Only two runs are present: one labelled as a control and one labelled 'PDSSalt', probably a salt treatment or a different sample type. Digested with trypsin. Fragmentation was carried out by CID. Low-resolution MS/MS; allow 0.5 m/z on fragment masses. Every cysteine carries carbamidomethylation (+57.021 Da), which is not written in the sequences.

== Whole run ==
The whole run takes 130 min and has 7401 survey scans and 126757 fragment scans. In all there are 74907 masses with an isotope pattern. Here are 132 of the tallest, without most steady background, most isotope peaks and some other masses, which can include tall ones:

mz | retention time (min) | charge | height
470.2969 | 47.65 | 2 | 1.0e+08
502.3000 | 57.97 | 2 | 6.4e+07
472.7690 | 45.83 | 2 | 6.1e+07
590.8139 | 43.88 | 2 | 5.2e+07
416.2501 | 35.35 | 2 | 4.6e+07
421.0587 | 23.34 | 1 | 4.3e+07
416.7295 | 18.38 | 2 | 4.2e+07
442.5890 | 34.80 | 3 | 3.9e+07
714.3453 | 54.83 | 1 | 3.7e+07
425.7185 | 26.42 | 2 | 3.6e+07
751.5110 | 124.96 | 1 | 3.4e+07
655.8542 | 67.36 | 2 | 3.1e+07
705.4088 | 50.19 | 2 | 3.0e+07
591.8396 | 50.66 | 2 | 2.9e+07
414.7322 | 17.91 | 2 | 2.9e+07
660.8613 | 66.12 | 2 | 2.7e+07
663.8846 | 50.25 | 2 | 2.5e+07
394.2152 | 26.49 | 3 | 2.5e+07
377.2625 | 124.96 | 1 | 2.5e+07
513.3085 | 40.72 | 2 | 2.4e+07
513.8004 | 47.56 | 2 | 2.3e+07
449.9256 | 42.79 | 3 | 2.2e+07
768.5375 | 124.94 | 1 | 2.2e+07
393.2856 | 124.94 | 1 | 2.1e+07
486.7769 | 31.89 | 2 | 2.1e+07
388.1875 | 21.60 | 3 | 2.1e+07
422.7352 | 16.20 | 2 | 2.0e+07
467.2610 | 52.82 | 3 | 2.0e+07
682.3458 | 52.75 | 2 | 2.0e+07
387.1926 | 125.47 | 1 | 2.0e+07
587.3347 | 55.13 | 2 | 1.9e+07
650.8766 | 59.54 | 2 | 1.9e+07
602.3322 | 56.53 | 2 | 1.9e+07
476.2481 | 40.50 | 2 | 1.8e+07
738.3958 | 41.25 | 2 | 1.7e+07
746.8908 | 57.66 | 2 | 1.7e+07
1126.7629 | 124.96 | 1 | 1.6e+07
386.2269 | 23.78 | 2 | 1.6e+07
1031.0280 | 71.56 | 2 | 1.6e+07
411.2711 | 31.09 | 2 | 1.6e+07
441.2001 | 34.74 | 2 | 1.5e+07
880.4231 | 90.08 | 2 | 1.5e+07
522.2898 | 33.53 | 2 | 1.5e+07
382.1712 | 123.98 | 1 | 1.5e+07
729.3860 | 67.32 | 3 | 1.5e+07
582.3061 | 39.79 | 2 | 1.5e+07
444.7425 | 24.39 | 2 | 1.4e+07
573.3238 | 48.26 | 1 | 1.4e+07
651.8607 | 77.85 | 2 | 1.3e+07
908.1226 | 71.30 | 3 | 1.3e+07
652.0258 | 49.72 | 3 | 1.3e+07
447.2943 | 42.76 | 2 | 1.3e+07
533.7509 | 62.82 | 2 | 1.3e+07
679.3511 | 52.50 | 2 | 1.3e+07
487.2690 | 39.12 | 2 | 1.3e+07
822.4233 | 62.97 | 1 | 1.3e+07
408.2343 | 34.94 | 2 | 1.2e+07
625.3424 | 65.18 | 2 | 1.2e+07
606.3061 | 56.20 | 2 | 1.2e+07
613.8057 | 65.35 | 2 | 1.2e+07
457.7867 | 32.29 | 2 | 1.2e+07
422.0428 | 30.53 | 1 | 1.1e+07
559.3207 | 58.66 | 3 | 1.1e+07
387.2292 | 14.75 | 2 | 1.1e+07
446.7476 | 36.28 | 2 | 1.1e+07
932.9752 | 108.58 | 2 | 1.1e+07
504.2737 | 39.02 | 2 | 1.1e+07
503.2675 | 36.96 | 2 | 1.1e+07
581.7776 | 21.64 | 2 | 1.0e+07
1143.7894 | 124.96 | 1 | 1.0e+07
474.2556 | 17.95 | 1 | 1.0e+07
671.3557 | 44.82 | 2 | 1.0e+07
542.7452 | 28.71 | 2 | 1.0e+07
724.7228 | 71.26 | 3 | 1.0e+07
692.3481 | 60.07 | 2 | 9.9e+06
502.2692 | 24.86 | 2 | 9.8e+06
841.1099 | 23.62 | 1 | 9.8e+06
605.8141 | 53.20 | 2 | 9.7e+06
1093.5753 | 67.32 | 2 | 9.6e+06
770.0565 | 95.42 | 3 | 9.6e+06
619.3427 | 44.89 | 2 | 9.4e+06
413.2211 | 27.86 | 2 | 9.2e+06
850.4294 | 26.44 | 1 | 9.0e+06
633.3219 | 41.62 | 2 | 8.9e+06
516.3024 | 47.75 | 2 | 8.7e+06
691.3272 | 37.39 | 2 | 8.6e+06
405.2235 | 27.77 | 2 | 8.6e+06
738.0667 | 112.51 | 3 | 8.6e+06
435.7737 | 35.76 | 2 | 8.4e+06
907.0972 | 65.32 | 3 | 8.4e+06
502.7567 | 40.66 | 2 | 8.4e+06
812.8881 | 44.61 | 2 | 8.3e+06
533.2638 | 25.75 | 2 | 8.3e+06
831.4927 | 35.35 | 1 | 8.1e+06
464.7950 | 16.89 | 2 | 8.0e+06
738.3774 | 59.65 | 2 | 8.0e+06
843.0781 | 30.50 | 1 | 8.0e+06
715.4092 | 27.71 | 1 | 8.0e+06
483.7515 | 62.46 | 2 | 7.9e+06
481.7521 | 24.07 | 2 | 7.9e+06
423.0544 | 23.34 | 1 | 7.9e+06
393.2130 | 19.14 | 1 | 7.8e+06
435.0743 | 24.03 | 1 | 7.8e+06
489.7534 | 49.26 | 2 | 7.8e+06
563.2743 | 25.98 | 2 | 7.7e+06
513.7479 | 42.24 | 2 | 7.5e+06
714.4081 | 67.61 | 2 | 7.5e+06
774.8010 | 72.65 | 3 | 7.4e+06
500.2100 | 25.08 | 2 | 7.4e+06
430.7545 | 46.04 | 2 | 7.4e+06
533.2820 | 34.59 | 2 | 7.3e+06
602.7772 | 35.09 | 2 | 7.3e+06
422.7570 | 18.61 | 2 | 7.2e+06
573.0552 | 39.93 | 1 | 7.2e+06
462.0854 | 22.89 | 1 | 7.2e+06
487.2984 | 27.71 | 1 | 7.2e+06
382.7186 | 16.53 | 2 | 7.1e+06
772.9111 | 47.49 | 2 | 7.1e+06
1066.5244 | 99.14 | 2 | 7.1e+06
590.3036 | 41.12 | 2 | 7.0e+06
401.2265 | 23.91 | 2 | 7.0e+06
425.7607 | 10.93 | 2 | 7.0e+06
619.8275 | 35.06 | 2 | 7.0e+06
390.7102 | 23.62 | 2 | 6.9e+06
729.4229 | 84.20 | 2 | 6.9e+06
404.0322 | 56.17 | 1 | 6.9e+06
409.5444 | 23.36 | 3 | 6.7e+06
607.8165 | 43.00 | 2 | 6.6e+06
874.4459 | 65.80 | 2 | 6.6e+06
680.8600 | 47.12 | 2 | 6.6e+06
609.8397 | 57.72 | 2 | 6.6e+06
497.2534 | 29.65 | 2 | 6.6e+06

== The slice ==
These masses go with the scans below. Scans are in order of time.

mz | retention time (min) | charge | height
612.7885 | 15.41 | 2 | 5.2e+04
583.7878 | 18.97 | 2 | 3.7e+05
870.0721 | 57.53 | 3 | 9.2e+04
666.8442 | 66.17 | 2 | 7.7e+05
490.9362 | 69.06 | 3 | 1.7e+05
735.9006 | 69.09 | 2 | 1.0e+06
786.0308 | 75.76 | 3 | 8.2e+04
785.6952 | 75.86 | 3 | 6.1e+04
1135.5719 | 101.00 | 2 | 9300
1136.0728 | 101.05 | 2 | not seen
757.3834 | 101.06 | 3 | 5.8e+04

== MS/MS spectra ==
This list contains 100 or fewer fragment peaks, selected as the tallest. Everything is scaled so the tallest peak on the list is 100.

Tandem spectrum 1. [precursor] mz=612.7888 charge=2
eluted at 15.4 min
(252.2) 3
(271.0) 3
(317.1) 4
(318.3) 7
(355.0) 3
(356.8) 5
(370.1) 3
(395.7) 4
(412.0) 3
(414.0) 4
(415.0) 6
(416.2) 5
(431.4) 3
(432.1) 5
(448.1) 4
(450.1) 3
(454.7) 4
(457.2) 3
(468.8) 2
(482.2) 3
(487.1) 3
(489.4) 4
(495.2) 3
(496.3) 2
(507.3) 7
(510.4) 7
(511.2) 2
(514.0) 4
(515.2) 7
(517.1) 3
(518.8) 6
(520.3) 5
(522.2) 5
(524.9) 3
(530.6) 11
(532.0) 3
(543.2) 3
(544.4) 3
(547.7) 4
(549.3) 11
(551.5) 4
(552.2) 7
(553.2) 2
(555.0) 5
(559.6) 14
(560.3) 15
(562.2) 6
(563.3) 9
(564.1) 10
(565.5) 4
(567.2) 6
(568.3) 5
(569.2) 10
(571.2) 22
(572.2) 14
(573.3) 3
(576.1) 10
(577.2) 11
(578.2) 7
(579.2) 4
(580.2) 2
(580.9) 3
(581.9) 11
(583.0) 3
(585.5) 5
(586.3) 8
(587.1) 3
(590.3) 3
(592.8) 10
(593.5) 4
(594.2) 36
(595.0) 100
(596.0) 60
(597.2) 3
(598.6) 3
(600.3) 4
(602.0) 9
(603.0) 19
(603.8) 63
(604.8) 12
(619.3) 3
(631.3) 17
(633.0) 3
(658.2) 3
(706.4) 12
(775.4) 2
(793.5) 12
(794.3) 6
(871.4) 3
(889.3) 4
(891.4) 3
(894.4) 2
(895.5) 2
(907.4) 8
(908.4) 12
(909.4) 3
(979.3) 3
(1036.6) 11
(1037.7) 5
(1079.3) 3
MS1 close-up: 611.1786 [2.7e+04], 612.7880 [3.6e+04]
Interpretation: STGADSSSTLGNK
Confidence: near certain
Lower-ranked matches: nothing close
Identified fragments:
318.3  y3 +GNK
431.4  y4 +L
619.3  y6 +ST
706.4  y7 +S
793.5  y8 +S
908.4  y9 +D
1036.6  y11 +GA
569.2  y12²⁺ +T
317.1  b4
432.1  b5 +D
907.4  b10
775.4  y8-H2O
560.3  y12-H2O²⁺
603.8  precursor-H2O²⁺
909.4  y9+i
1037.7  y11+i

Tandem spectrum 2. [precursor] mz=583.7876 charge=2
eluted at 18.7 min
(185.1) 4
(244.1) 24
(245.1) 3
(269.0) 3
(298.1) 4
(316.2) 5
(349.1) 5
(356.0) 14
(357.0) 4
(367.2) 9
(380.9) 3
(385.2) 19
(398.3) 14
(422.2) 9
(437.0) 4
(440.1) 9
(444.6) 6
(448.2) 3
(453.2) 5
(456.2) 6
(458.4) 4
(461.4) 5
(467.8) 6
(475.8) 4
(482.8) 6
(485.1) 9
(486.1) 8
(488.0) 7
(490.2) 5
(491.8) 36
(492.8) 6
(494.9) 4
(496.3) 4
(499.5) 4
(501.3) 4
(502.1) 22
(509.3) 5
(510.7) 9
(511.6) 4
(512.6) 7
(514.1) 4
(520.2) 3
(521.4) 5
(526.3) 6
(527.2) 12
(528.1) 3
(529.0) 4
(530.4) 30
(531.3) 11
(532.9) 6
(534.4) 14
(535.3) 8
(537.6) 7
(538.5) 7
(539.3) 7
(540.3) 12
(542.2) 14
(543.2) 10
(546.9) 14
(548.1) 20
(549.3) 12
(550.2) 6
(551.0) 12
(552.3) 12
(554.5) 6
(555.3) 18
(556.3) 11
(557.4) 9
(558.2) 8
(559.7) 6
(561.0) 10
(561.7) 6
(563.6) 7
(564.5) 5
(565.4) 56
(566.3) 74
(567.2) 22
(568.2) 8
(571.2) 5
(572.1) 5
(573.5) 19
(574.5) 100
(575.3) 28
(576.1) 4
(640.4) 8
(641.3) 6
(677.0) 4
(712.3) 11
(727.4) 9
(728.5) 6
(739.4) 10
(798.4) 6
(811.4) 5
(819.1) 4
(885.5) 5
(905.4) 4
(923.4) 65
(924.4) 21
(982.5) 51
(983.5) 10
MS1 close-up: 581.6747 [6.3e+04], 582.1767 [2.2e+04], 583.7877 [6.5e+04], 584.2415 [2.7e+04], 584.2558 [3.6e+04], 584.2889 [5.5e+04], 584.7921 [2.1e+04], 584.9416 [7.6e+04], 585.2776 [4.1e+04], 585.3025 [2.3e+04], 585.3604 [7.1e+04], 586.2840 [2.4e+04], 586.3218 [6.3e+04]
Interpretation: SPPSASPSPDPK
Confidence: near certain
Lower-ranked matches: nothing close
Identified fragments:
244.1  y2 +PK
456.2  y4 +PD
640.4  y6 +PS
727.4  y7 +S
798.4  y8 +A
885.5  y9 +S
982.5  y10 +P
491.8  y10²⁺
540.3  y11²⁺ +P
185.1  b2 +SP
440.1  b5 +PSA
527.2  b6 +S
923.4  b10
526.3  y5-NH3
422.2  b5-H2O
509.3  b6-H2O
905.4  b10-H2O
574.5  precursor-H2O²⁺
528.1  b6+i
924.4  b10+i
983.5  y10+i

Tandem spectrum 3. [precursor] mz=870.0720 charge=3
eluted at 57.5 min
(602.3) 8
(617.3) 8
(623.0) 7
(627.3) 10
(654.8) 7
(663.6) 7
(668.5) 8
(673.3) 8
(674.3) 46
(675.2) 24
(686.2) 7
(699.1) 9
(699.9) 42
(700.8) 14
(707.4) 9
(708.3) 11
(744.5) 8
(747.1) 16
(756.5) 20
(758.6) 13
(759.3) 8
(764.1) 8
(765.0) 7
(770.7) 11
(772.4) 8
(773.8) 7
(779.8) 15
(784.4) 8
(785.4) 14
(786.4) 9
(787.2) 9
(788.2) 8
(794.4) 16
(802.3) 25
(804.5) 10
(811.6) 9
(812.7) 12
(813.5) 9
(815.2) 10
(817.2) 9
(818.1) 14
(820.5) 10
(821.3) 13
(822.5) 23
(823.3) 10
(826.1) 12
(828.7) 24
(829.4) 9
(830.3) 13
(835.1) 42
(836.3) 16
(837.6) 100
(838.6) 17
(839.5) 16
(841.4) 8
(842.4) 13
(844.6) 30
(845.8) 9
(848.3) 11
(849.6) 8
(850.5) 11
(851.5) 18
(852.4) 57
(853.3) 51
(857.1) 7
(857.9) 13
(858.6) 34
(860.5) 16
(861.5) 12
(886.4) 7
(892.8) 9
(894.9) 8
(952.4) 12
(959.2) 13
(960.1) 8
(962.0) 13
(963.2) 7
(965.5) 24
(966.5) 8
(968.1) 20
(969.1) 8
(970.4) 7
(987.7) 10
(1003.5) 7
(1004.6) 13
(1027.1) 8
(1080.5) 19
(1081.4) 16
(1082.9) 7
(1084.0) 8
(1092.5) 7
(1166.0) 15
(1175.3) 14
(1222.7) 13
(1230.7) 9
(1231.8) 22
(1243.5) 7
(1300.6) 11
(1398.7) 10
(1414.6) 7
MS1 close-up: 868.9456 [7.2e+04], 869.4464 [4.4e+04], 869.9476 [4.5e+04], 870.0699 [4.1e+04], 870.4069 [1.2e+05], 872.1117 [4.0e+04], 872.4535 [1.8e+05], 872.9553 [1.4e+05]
Interpretation: EKEGLESFTATDGYDYQGGSNVLK
Confidence: near certain
Lower-ranked matches: nothing close
Identified fragments:
617.3  y6
674.3  y7 +G
802.3  y8 +Q
965.5  y9 +Y
1080.5  y10 +D
1243.5  y11 +Y
1300.6  y12 +G
708.3  y13²⁺ +D
794.4  y15²⁺ +AT
844.6  y16²⁺ +T
962.0  y18²⁺ +SF
1082.9  y20²⁺ +LE
686.2  b6
1092.5  b10
654.8  b12²⁺ +TD
822.5  b15²⁺ +GYD
968.1  b17²⁺ +YQ
784.4  y8-H2O
1003.5  b9-H2O
894.9  b16-H2O²⁺
785.4  y8-NH3 or y15-H2O²⁺
675.2  y7+i
966.5  y9+i
1081.4  y10+i

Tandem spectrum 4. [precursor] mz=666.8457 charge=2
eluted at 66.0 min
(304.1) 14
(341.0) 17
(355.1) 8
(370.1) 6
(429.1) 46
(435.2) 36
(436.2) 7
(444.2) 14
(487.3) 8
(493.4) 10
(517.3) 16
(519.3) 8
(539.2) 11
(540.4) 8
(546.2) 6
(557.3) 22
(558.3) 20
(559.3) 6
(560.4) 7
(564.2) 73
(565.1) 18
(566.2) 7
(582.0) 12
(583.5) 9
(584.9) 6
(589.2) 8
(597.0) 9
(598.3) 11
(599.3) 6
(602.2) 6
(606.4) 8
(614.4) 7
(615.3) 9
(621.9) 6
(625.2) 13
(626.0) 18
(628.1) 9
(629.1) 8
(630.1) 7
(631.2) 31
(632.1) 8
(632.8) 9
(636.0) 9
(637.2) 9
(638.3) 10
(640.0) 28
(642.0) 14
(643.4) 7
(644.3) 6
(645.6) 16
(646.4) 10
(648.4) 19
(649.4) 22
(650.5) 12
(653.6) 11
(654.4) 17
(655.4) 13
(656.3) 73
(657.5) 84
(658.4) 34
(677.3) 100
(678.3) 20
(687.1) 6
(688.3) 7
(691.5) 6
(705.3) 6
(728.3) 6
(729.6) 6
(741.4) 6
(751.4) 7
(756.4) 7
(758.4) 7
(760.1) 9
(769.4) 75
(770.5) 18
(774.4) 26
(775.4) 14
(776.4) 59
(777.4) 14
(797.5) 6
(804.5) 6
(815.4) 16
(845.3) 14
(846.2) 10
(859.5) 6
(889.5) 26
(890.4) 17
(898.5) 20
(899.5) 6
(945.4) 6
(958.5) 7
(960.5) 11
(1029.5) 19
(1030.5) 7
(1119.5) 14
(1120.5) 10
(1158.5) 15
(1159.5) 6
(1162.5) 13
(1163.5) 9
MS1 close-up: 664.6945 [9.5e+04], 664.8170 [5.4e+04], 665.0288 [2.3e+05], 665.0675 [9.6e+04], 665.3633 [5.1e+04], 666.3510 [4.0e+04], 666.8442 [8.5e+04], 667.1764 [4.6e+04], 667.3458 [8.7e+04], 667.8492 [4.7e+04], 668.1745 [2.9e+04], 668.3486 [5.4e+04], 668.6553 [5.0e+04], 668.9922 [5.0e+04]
Interpretation: GISDALVLEMER
Confidence: near certain
Lower-ranked matches: nothing close
Identified fragments:
304.1  y2 +ER
435.2  y3 +M
564.2  y4 +E
677.3  y5 +L
776.4  y6 +V
889.5  y7 +L
960.5  y8 +A
1162.5  y10 +SD
444.2  b5
557.3  b6 +L
656.3  b7 +V
769.4  b8 +L
898.5  b9 +E
1029.5  b10 +M
1158.5  b11 +E
546.2  y4-H2O
758.4  y6-H2O
355.1  b4-H2O
539.2  b6-H2O
751.4  b8-H2O
638.3  b7-H2O or y11²⁺
657.5  precursor-H2O²⁺
436.2  y3+i
565.1  y4+i
678.3  y5+i
770.5  b8+i
777.4  y6+i
890.4  y7+i
899.5  b9+i
1030.5  b10+i
1159.5  b11+i
1163.5  y10+i

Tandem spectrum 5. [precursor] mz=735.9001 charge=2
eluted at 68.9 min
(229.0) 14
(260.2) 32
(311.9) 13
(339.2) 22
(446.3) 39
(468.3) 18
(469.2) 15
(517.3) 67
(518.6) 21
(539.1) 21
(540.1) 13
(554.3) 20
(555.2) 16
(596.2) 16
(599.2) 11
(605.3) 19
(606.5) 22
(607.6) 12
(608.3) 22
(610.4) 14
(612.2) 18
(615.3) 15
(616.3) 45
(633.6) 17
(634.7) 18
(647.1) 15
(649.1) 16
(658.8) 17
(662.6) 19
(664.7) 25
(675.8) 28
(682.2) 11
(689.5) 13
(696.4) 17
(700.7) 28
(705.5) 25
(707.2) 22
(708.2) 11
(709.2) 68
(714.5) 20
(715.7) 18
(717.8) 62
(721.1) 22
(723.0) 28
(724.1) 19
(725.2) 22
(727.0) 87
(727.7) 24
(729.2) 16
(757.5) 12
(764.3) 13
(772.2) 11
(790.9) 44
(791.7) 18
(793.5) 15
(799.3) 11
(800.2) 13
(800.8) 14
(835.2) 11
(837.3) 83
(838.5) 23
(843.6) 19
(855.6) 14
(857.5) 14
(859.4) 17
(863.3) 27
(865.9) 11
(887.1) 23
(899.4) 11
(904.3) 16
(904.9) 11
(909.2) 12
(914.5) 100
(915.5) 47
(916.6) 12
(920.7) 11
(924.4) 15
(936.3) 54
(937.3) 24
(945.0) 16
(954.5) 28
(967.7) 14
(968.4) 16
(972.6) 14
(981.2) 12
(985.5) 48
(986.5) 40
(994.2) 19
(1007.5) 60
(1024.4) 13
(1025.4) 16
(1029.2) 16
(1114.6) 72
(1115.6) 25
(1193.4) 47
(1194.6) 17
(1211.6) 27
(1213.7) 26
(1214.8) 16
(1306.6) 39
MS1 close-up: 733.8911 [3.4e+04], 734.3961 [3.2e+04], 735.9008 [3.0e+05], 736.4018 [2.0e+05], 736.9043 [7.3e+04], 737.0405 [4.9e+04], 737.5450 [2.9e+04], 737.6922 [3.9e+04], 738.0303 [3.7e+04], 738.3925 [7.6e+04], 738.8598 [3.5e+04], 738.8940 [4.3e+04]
Interpretation: EQVEAGQIVAWLK
Confidence: near certain
Lower-ranked matches: nothing close
Identified fragments:
260.2  y2 +LK
446.3  y3 +W
517.3  y4 +A
616.3  y5 +V
857.5  y7 +QI
914.5  y8 +G
985.5  y9 +A
1114.6  y10 +E
1213.7  y11 +V
954.5  b9
1025.4  b10 +A
1211.6  b11 +W
339.2  b3-H2O
468.3  b4-H2O
837.3  b8-H2O
1007.5  b10-H2O
1306.6  b12-H2O
727.0  precursor-H2O²⁺
838.5  b8-H2O+i
915.5  y8+i
1115.6  y10+i
1214.8  y11+i

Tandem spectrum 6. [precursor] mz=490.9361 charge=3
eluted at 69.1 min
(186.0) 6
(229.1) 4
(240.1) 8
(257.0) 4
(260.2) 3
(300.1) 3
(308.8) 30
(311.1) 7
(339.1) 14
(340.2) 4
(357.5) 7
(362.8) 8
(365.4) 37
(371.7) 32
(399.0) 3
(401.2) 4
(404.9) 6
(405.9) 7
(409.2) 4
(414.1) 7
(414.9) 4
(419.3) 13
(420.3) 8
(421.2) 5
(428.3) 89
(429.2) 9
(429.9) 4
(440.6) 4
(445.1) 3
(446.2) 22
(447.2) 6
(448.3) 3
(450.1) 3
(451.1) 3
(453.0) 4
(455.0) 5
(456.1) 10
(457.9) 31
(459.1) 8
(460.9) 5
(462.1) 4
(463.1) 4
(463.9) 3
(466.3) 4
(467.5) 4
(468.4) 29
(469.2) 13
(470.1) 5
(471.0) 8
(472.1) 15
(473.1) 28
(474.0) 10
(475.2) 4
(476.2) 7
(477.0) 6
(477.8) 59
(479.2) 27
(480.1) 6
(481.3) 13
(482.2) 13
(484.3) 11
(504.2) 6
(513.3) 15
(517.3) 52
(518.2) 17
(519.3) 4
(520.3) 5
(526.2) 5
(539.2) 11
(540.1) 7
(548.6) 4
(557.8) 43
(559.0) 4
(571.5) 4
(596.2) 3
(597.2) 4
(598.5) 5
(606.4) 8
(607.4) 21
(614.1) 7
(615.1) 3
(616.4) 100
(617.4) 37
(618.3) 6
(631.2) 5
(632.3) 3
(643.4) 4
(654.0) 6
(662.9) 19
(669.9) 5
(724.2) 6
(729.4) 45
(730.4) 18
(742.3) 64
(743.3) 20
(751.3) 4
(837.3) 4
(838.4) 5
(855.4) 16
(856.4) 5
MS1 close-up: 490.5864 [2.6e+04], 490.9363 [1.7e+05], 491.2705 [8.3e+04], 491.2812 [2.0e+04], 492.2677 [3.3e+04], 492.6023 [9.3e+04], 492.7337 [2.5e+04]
Same neutral mass as scan 5, at another charge and at about the same time. The peaks in common include scan 5's y2, y3, y4 and y5.
Interpretation: EQVEAGQIVAWLK
Confidence: near certain
Lower-ranked matches: nothing close
Identified fragments:
260.2  y2 +LK
446.2  y3 +W
517.3  y4 +A
616.4  y5 +V
308.8  y5²⁺
729.4  y6 +I
365.4  y6²⁺
457.9  y8²⁺ +GQ
557.8  y10²⁺ +EA
607.4  y11²⁺ +V
742.3  b7
371.7  b7²⁺
855.4  b8 +I
428.3  b8²⁺
477.8  b9²⁺ +V
513.3  b10²⁺ +A
240.1  b2-H2O
339.1  b3-H2O
539.2  b5-H2O
419.3  b8-H2O²⁺
447.2  y3+i
518.2  y4+i
617.4  y5+i
730.4  y6+i
743.3  b7+i
856.4  b8+i

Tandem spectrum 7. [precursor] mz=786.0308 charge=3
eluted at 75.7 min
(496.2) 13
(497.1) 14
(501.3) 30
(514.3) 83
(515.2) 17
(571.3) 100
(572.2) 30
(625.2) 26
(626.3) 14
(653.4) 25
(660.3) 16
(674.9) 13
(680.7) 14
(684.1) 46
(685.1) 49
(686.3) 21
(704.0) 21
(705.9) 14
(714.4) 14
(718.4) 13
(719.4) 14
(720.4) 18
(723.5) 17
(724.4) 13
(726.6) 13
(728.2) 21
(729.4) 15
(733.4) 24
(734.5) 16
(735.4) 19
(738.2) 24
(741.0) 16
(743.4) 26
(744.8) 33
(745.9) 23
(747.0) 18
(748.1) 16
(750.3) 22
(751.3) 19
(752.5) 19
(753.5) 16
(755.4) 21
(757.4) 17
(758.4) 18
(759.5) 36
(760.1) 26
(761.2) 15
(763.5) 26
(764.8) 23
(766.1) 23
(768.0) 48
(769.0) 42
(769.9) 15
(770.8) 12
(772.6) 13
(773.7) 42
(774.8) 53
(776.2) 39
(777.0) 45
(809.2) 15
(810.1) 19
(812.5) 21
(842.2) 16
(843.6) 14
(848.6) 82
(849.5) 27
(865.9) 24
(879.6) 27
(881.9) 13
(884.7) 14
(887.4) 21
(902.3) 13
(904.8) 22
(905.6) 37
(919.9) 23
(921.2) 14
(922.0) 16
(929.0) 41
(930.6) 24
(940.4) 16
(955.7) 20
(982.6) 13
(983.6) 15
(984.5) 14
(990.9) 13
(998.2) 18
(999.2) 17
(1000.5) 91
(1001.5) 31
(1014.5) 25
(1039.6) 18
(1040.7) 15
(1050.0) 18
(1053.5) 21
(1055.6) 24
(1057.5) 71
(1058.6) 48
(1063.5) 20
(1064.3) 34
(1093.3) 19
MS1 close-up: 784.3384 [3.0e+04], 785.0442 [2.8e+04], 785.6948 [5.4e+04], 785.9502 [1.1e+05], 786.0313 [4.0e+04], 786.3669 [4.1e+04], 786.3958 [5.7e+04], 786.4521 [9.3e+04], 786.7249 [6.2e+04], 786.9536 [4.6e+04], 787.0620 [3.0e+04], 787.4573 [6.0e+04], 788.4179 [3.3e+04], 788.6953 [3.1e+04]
Interpretation: AVSPDFGDLSNQEQELESSFR isolated at M+1
Confidence: toss-up
Lower-ranked matches: nothing close
Identified fragments:
496.2  y4
625.2  y5 +E
684.1  y11²⁺
1093.3  y19²⁺
902.3  b9
744.8  b14²⁺
865.9  b16²⁺ +EL
930.6  b17²⁺ +E
626.3  y5+i

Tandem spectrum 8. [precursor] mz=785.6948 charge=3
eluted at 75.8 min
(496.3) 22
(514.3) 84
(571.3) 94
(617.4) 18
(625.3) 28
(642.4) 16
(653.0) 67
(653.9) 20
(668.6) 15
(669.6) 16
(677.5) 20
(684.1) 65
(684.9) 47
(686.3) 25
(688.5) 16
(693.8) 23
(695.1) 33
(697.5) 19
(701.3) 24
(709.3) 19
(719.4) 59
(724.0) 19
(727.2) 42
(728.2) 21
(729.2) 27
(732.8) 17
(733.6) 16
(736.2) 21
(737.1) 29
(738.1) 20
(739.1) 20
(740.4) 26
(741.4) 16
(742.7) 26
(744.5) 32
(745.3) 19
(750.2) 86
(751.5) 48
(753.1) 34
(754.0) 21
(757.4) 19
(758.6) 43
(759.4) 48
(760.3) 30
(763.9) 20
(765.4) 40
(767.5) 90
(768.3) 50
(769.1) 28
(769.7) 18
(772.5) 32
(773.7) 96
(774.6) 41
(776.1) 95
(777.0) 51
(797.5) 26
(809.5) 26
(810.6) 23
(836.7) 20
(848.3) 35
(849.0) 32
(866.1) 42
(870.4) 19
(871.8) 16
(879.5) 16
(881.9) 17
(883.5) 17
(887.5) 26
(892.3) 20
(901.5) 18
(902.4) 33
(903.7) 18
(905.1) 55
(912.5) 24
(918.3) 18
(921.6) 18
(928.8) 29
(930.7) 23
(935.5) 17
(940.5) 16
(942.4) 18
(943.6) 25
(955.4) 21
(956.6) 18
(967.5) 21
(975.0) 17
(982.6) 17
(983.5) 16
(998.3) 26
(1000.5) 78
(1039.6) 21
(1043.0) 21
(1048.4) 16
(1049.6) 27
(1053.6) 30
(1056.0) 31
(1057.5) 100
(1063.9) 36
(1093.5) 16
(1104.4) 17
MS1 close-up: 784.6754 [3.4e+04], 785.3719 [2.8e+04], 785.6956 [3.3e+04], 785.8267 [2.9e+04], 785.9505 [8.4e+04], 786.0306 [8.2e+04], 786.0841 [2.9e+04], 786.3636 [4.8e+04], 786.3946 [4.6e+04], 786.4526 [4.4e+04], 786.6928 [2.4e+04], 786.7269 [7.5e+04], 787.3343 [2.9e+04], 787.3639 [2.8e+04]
Interpretation: AVSPDFGDLSNQEQELESSFR
Confidence: very likely
Lower-ranked matches: nothing close
Identified fragments:
496.3  y4
625.3  y5 +E
684.1  y11²⁺
727.2  y12²⁺ +S
943.6  y16²⁺
1049.6  y18²⁺ +PD
617.4  b6
902.4  b9 +GDL
809.5  b15²⁺
866.1  b16²⁺ +L
930.7  b17²⁺ +E

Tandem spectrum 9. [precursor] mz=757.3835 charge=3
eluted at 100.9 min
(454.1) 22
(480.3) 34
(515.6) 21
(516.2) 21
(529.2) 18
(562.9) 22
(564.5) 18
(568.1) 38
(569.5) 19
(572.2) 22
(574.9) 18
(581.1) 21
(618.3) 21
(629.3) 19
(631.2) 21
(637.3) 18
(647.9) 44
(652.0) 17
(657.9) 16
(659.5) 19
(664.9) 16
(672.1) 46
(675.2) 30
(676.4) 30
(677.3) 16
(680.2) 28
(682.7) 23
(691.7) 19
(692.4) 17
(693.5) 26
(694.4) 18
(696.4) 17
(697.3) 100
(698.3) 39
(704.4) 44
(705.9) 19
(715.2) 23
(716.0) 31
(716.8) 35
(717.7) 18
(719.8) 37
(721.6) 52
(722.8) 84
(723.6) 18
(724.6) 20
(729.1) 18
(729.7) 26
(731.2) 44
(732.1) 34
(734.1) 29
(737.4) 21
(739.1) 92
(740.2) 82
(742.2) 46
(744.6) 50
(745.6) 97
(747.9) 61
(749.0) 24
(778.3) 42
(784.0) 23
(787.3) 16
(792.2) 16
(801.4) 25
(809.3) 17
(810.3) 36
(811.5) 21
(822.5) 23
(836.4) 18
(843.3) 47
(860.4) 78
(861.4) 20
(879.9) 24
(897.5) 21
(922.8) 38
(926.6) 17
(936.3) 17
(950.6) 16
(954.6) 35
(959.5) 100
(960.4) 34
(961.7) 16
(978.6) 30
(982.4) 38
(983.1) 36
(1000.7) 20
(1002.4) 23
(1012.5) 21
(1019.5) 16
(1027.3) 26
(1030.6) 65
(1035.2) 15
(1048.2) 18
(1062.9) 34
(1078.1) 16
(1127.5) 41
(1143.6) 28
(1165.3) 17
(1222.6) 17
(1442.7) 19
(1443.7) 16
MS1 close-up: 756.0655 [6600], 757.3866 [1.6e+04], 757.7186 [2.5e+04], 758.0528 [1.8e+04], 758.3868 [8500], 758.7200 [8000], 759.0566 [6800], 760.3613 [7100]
Interpretation: VGITNYLVVALDDSIENFCK
Confidence: near certain
Lower-ranked matches: nothing close
Identified fragments:
454.1  y3 +FCK
568.1  y4 +N
697.3  y5 +E
810.3  y6 +I
1012.5  y8 +DS
1127.5  y9 +D
705.9  y12²⁺ +VAL
950.6  y16²⁺
860.4  b8
959.5  b9 +V
1030.6  b10 +A
1143.6  b11 +L
572.2  b11²⁺
731.2  b14²⁺ +DDS
787.3  b15²⁺ +I
982.4  b18²⁺ +ENF
1062.9  b19²⁺ +C
631.2  b6-NH3
1442.7  b14-H2O
698.3  y5+i
811.5  y6+i
861.4  b8+i
960.4  b9+i
1443.7  b14-H2O+i

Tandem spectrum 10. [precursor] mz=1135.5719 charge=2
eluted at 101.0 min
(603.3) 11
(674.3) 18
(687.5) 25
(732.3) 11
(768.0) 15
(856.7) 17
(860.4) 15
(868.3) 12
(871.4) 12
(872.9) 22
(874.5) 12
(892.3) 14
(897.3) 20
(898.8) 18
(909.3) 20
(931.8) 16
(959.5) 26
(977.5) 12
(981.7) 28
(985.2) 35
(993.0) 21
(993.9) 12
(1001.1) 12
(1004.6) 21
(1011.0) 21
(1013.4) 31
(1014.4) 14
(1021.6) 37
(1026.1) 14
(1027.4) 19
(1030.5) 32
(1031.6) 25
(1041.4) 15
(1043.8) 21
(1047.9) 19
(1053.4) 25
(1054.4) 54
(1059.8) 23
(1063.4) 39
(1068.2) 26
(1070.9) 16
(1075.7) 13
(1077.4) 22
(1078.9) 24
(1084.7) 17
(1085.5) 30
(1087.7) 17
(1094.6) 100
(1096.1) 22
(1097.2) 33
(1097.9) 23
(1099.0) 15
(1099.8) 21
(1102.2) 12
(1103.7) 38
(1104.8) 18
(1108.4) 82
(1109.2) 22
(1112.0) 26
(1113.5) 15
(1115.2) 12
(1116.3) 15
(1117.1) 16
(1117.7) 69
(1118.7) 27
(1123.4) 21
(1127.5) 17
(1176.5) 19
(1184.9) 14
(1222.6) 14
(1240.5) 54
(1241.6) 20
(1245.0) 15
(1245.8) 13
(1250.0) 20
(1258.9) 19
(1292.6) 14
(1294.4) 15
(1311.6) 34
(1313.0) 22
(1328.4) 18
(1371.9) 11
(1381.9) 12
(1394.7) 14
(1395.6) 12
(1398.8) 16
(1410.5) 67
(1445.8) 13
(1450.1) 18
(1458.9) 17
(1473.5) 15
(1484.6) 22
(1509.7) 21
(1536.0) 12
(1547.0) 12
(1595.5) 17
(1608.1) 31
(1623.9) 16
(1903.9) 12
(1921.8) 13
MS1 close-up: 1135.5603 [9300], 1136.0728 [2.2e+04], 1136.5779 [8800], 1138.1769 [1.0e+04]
The same neutral mass as scan 9, at another charge and at about the same time. The peaks in common include that scan's b8, b9, b10 and y9.
Interpretation: VGITNYLVVALDDSIENFCK
Confidence: very likely
Lower-ranked matches: nothing close
Identified fragments:
897.3  y7
1127.5  y9 +DD
1240.5  y10 +L
1311.6  y11 +A
1410.5  y12 +V
1509.7  y13 +V
1001.1  y17²⁺
860.4  b8
959.5  b9 +V
1030.5  b10 +A
1031.6  b10+i

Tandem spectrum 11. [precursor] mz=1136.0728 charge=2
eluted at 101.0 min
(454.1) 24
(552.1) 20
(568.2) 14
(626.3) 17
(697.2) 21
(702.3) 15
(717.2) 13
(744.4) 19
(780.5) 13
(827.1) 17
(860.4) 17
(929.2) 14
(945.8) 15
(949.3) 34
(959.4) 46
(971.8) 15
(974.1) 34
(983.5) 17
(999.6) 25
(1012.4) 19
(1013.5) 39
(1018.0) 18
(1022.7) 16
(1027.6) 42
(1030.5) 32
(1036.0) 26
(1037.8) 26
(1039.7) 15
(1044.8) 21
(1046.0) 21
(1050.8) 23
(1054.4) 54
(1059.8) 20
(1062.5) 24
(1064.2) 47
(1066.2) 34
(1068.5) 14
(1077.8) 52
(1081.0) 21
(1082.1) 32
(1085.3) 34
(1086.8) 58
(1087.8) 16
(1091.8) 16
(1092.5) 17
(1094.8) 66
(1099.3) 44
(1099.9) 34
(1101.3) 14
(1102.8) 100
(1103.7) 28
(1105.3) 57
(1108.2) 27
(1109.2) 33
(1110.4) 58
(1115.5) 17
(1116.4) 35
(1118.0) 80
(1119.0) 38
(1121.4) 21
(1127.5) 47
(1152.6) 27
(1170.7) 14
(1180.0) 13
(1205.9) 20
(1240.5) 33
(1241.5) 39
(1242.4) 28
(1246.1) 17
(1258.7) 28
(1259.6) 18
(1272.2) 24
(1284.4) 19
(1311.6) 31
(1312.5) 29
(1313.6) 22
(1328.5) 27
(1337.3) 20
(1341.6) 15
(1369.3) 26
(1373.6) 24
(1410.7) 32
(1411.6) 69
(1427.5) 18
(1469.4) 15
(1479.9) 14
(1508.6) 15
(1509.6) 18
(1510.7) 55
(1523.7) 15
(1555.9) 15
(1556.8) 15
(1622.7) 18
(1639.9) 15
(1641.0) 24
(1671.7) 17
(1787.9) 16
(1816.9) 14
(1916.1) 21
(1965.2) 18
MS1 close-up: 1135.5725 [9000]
Interpretation: VGITNYLVVALDDSIENFCK isolated at M+1
Confidence: near certain
Lower-ranked matches: nothing close
Identified fragments:
454.1  y3 +FCK
568.2  y4 +N
697.2  y5 +E
1012.4  y8 +DSI
1127.5  y9 +D
1240.5  y10 +L
1311.6  y11 +A
1410.7  y12 +V
1509.6  y13 +V
1622.7  y14 +L
860.4  b8
959.4  b9 +V
1030.5  b10 +A
1258.7  b12 +LD
1373.6  b13 +D
1816.9  b17
744.4  b7-NH3
1555.9  b15-H2O
1259.6  b12+i
1312.5  y11+i

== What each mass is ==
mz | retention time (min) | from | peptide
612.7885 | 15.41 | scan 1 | STGADSSSTLGNK
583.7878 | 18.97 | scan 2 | SPPSASPSPDPK
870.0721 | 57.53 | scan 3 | EKEGLESFTATDGYDYQGGSNVLK
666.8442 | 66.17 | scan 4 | GISDALVLEMER
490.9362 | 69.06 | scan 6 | EQVEAGQIVAWLK
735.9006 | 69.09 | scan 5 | EQVEAGQIVAWLK
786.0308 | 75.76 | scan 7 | AVSPDFGDLSNQEQELESSFR isolated at M+1 (only a guess)
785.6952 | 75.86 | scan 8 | AVSPDFGDLSNQEQELESSFR
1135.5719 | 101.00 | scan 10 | VGITNYLVVALDDSIENFCK
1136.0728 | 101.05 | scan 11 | VGITNYLVVALDDSIENFCK isolated at M+1
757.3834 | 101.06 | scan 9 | VGITNYLVVALDDSIENFCK